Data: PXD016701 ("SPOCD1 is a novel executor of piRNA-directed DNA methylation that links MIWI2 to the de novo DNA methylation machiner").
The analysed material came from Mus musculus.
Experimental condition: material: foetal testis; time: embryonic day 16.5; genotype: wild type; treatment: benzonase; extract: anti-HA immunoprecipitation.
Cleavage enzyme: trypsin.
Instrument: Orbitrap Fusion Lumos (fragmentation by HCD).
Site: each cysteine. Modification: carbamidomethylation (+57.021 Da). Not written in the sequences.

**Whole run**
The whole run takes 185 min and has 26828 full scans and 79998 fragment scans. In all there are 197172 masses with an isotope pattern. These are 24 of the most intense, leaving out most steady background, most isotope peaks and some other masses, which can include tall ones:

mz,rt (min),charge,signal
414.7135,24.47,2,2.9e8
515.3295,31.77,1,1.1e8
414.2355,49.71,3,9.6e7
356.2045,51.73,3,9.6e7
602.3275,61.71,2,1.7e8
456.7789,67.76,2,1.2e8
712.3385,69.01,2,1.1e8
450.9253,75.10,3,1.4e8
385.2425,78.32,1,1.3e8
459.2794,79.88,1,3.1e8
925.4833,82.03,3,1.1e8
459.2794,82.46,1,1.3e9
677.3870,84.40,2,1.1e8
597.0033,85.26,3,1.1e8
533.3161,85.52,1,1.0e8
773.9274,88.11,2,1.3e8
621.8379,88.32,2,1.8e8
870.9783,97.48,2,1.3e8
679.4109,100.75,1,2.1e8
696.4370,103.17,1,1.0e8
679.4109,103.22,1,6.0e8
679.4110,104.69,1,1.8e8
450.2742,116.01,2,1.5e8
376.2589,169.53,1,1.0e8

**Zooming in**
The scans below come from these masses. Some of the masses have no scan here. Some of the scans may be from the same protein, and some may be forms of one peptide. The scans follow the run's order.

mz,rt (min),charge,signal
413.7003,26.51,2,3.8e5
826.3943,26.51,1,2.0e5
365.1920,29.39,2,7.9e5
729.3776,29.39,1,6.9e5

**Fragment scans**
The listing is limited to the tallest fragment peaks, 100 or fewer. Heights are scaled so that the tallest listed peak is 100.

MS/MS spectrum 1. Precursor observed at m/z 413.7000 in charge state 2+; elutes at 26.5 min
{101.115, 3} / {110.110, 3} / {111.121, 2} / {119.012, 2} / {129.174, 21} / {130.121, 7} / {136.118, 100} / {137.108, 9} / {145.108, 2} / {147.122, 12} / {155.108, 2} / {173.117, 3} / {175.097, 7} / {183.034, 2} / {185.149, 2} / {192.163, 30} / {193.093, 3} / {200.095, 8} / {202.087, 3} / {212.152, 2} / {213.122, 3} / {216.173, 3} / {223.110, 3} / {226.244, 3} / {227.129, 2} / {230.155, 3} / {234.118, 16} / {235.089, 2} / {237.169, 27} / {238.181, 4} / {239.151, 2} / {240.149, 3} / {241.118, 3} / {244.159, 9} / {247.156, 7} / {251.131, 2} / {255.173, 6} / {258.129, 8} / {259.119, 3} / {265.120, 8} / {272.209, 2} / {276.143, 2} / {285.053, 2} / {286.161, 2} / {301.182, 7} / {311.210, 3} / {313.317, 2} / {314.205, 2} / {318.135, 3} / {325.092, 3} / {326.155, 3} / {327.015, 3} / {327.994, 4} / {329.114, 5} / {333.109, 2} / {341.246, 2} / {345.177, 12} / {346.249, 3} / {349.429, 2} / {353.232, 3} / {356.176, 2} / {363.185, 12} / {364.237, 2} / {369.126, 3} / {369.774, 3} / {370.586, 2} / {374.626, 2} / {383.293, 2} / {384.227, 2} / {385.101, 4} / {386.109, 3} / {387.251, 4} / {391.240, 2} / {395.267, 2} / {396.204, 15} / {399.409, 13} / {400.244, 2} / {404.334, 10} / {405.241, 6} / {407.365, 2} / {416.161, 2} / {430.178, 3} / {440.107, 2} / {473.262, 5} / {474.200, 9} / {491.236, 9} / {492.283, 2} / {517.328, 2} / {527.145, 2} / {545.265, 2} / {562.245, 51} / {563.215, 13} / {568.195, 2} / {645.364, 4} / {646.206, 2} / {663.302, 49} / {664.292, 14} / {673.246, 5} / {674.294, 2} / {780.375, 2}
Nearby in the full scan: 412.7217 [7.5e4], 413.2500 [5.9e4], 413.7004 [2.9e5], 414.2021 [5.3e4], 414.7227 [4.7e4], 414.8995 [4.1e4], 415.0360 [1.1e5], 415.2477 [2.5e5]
Likeliest peptide: YTAQESK [strong, 90%]
Source protein: Signal peptide, CUB and EGF-like domain-containing protein 1 (Scube1, Q6NZL8)
Peak identities:
| m/z | ion |
|---|---|
| 363.19 | y3 |
| 345.18 | y3-H2O |
| 491.24 | y4 |
| 265.12 | b2 |
| 318.14 | b3-H2O |
| 545.27 | y5-NH3 |

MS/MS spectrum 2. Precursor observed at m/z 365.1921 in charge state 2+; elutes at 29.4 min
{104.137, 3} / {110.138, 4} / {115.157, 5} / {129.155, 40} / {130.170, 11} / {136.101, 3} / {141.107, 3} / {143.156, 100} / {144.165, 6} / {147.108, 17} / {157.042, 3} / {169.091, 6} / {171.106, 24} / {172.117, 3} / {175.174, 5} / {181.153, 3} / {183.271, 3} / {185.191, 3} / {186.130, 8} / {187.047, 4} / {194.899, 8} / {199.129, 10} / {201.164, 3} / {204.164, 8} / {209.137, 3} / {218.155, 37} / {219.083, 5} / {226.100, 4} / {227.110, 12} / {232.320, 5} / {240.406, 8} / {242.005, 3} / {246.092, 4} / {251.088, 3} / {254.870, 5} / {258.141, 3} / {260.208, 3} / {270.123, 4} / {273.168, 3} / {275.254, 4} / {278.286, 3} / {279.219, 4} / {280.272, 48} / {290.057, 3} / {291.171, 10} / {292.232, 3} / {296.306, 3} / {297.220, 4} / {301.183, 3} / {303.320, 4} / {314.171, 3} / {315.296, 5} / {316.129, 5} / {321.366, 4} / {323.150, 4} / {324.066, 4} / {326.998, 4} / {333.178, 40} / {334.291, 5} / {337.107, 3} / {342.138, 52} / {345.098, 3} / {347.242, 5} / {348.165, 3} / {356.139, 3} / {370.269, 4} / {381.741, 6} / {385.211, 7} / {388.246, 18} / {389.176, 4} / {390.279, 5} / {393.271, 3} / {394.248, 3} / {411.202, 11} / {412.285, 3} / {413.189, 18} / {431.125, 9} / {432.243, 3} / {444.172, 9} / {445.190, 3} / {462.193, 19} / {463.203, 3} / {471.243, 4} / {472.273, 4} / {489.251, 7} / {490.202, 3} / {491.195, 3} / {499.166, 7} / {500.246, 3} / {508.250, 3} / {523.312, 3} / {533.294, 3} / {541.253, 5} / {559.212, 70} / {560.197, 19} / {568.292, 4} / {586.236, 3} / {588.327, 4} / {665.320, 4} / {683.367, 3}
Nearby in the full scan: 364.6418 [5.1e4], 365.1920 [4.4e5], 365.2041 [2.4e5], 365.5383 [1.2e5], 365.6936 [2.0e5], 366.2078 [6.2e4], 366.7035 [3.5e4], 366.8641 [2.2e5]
Likeliest peptide: AVPEDAK [strong, 90%]
Source protein: Breast cancer anti-estrogen resistance protein 1 (Bcar1, Q61140)
Peak identities:
| m/z | ion |
|---|---|
| 333.18 | y3 |
| 218.16 | y2 |
| 171.11 | b2 |
| 147.11 | y1 |
| 541.25 | y5-H2O |
| 445.19 | y4-NH3 |

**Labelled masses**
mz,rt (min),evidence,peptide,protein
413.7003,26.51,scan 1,YTAQESK,Scube1
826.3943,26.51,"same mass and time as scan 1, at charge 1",YTAQESK,Scube1
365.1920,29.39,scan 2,AVPEDAK,Bcar1
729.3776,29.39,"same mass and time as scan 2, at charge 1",AVPEDAK,Bcar1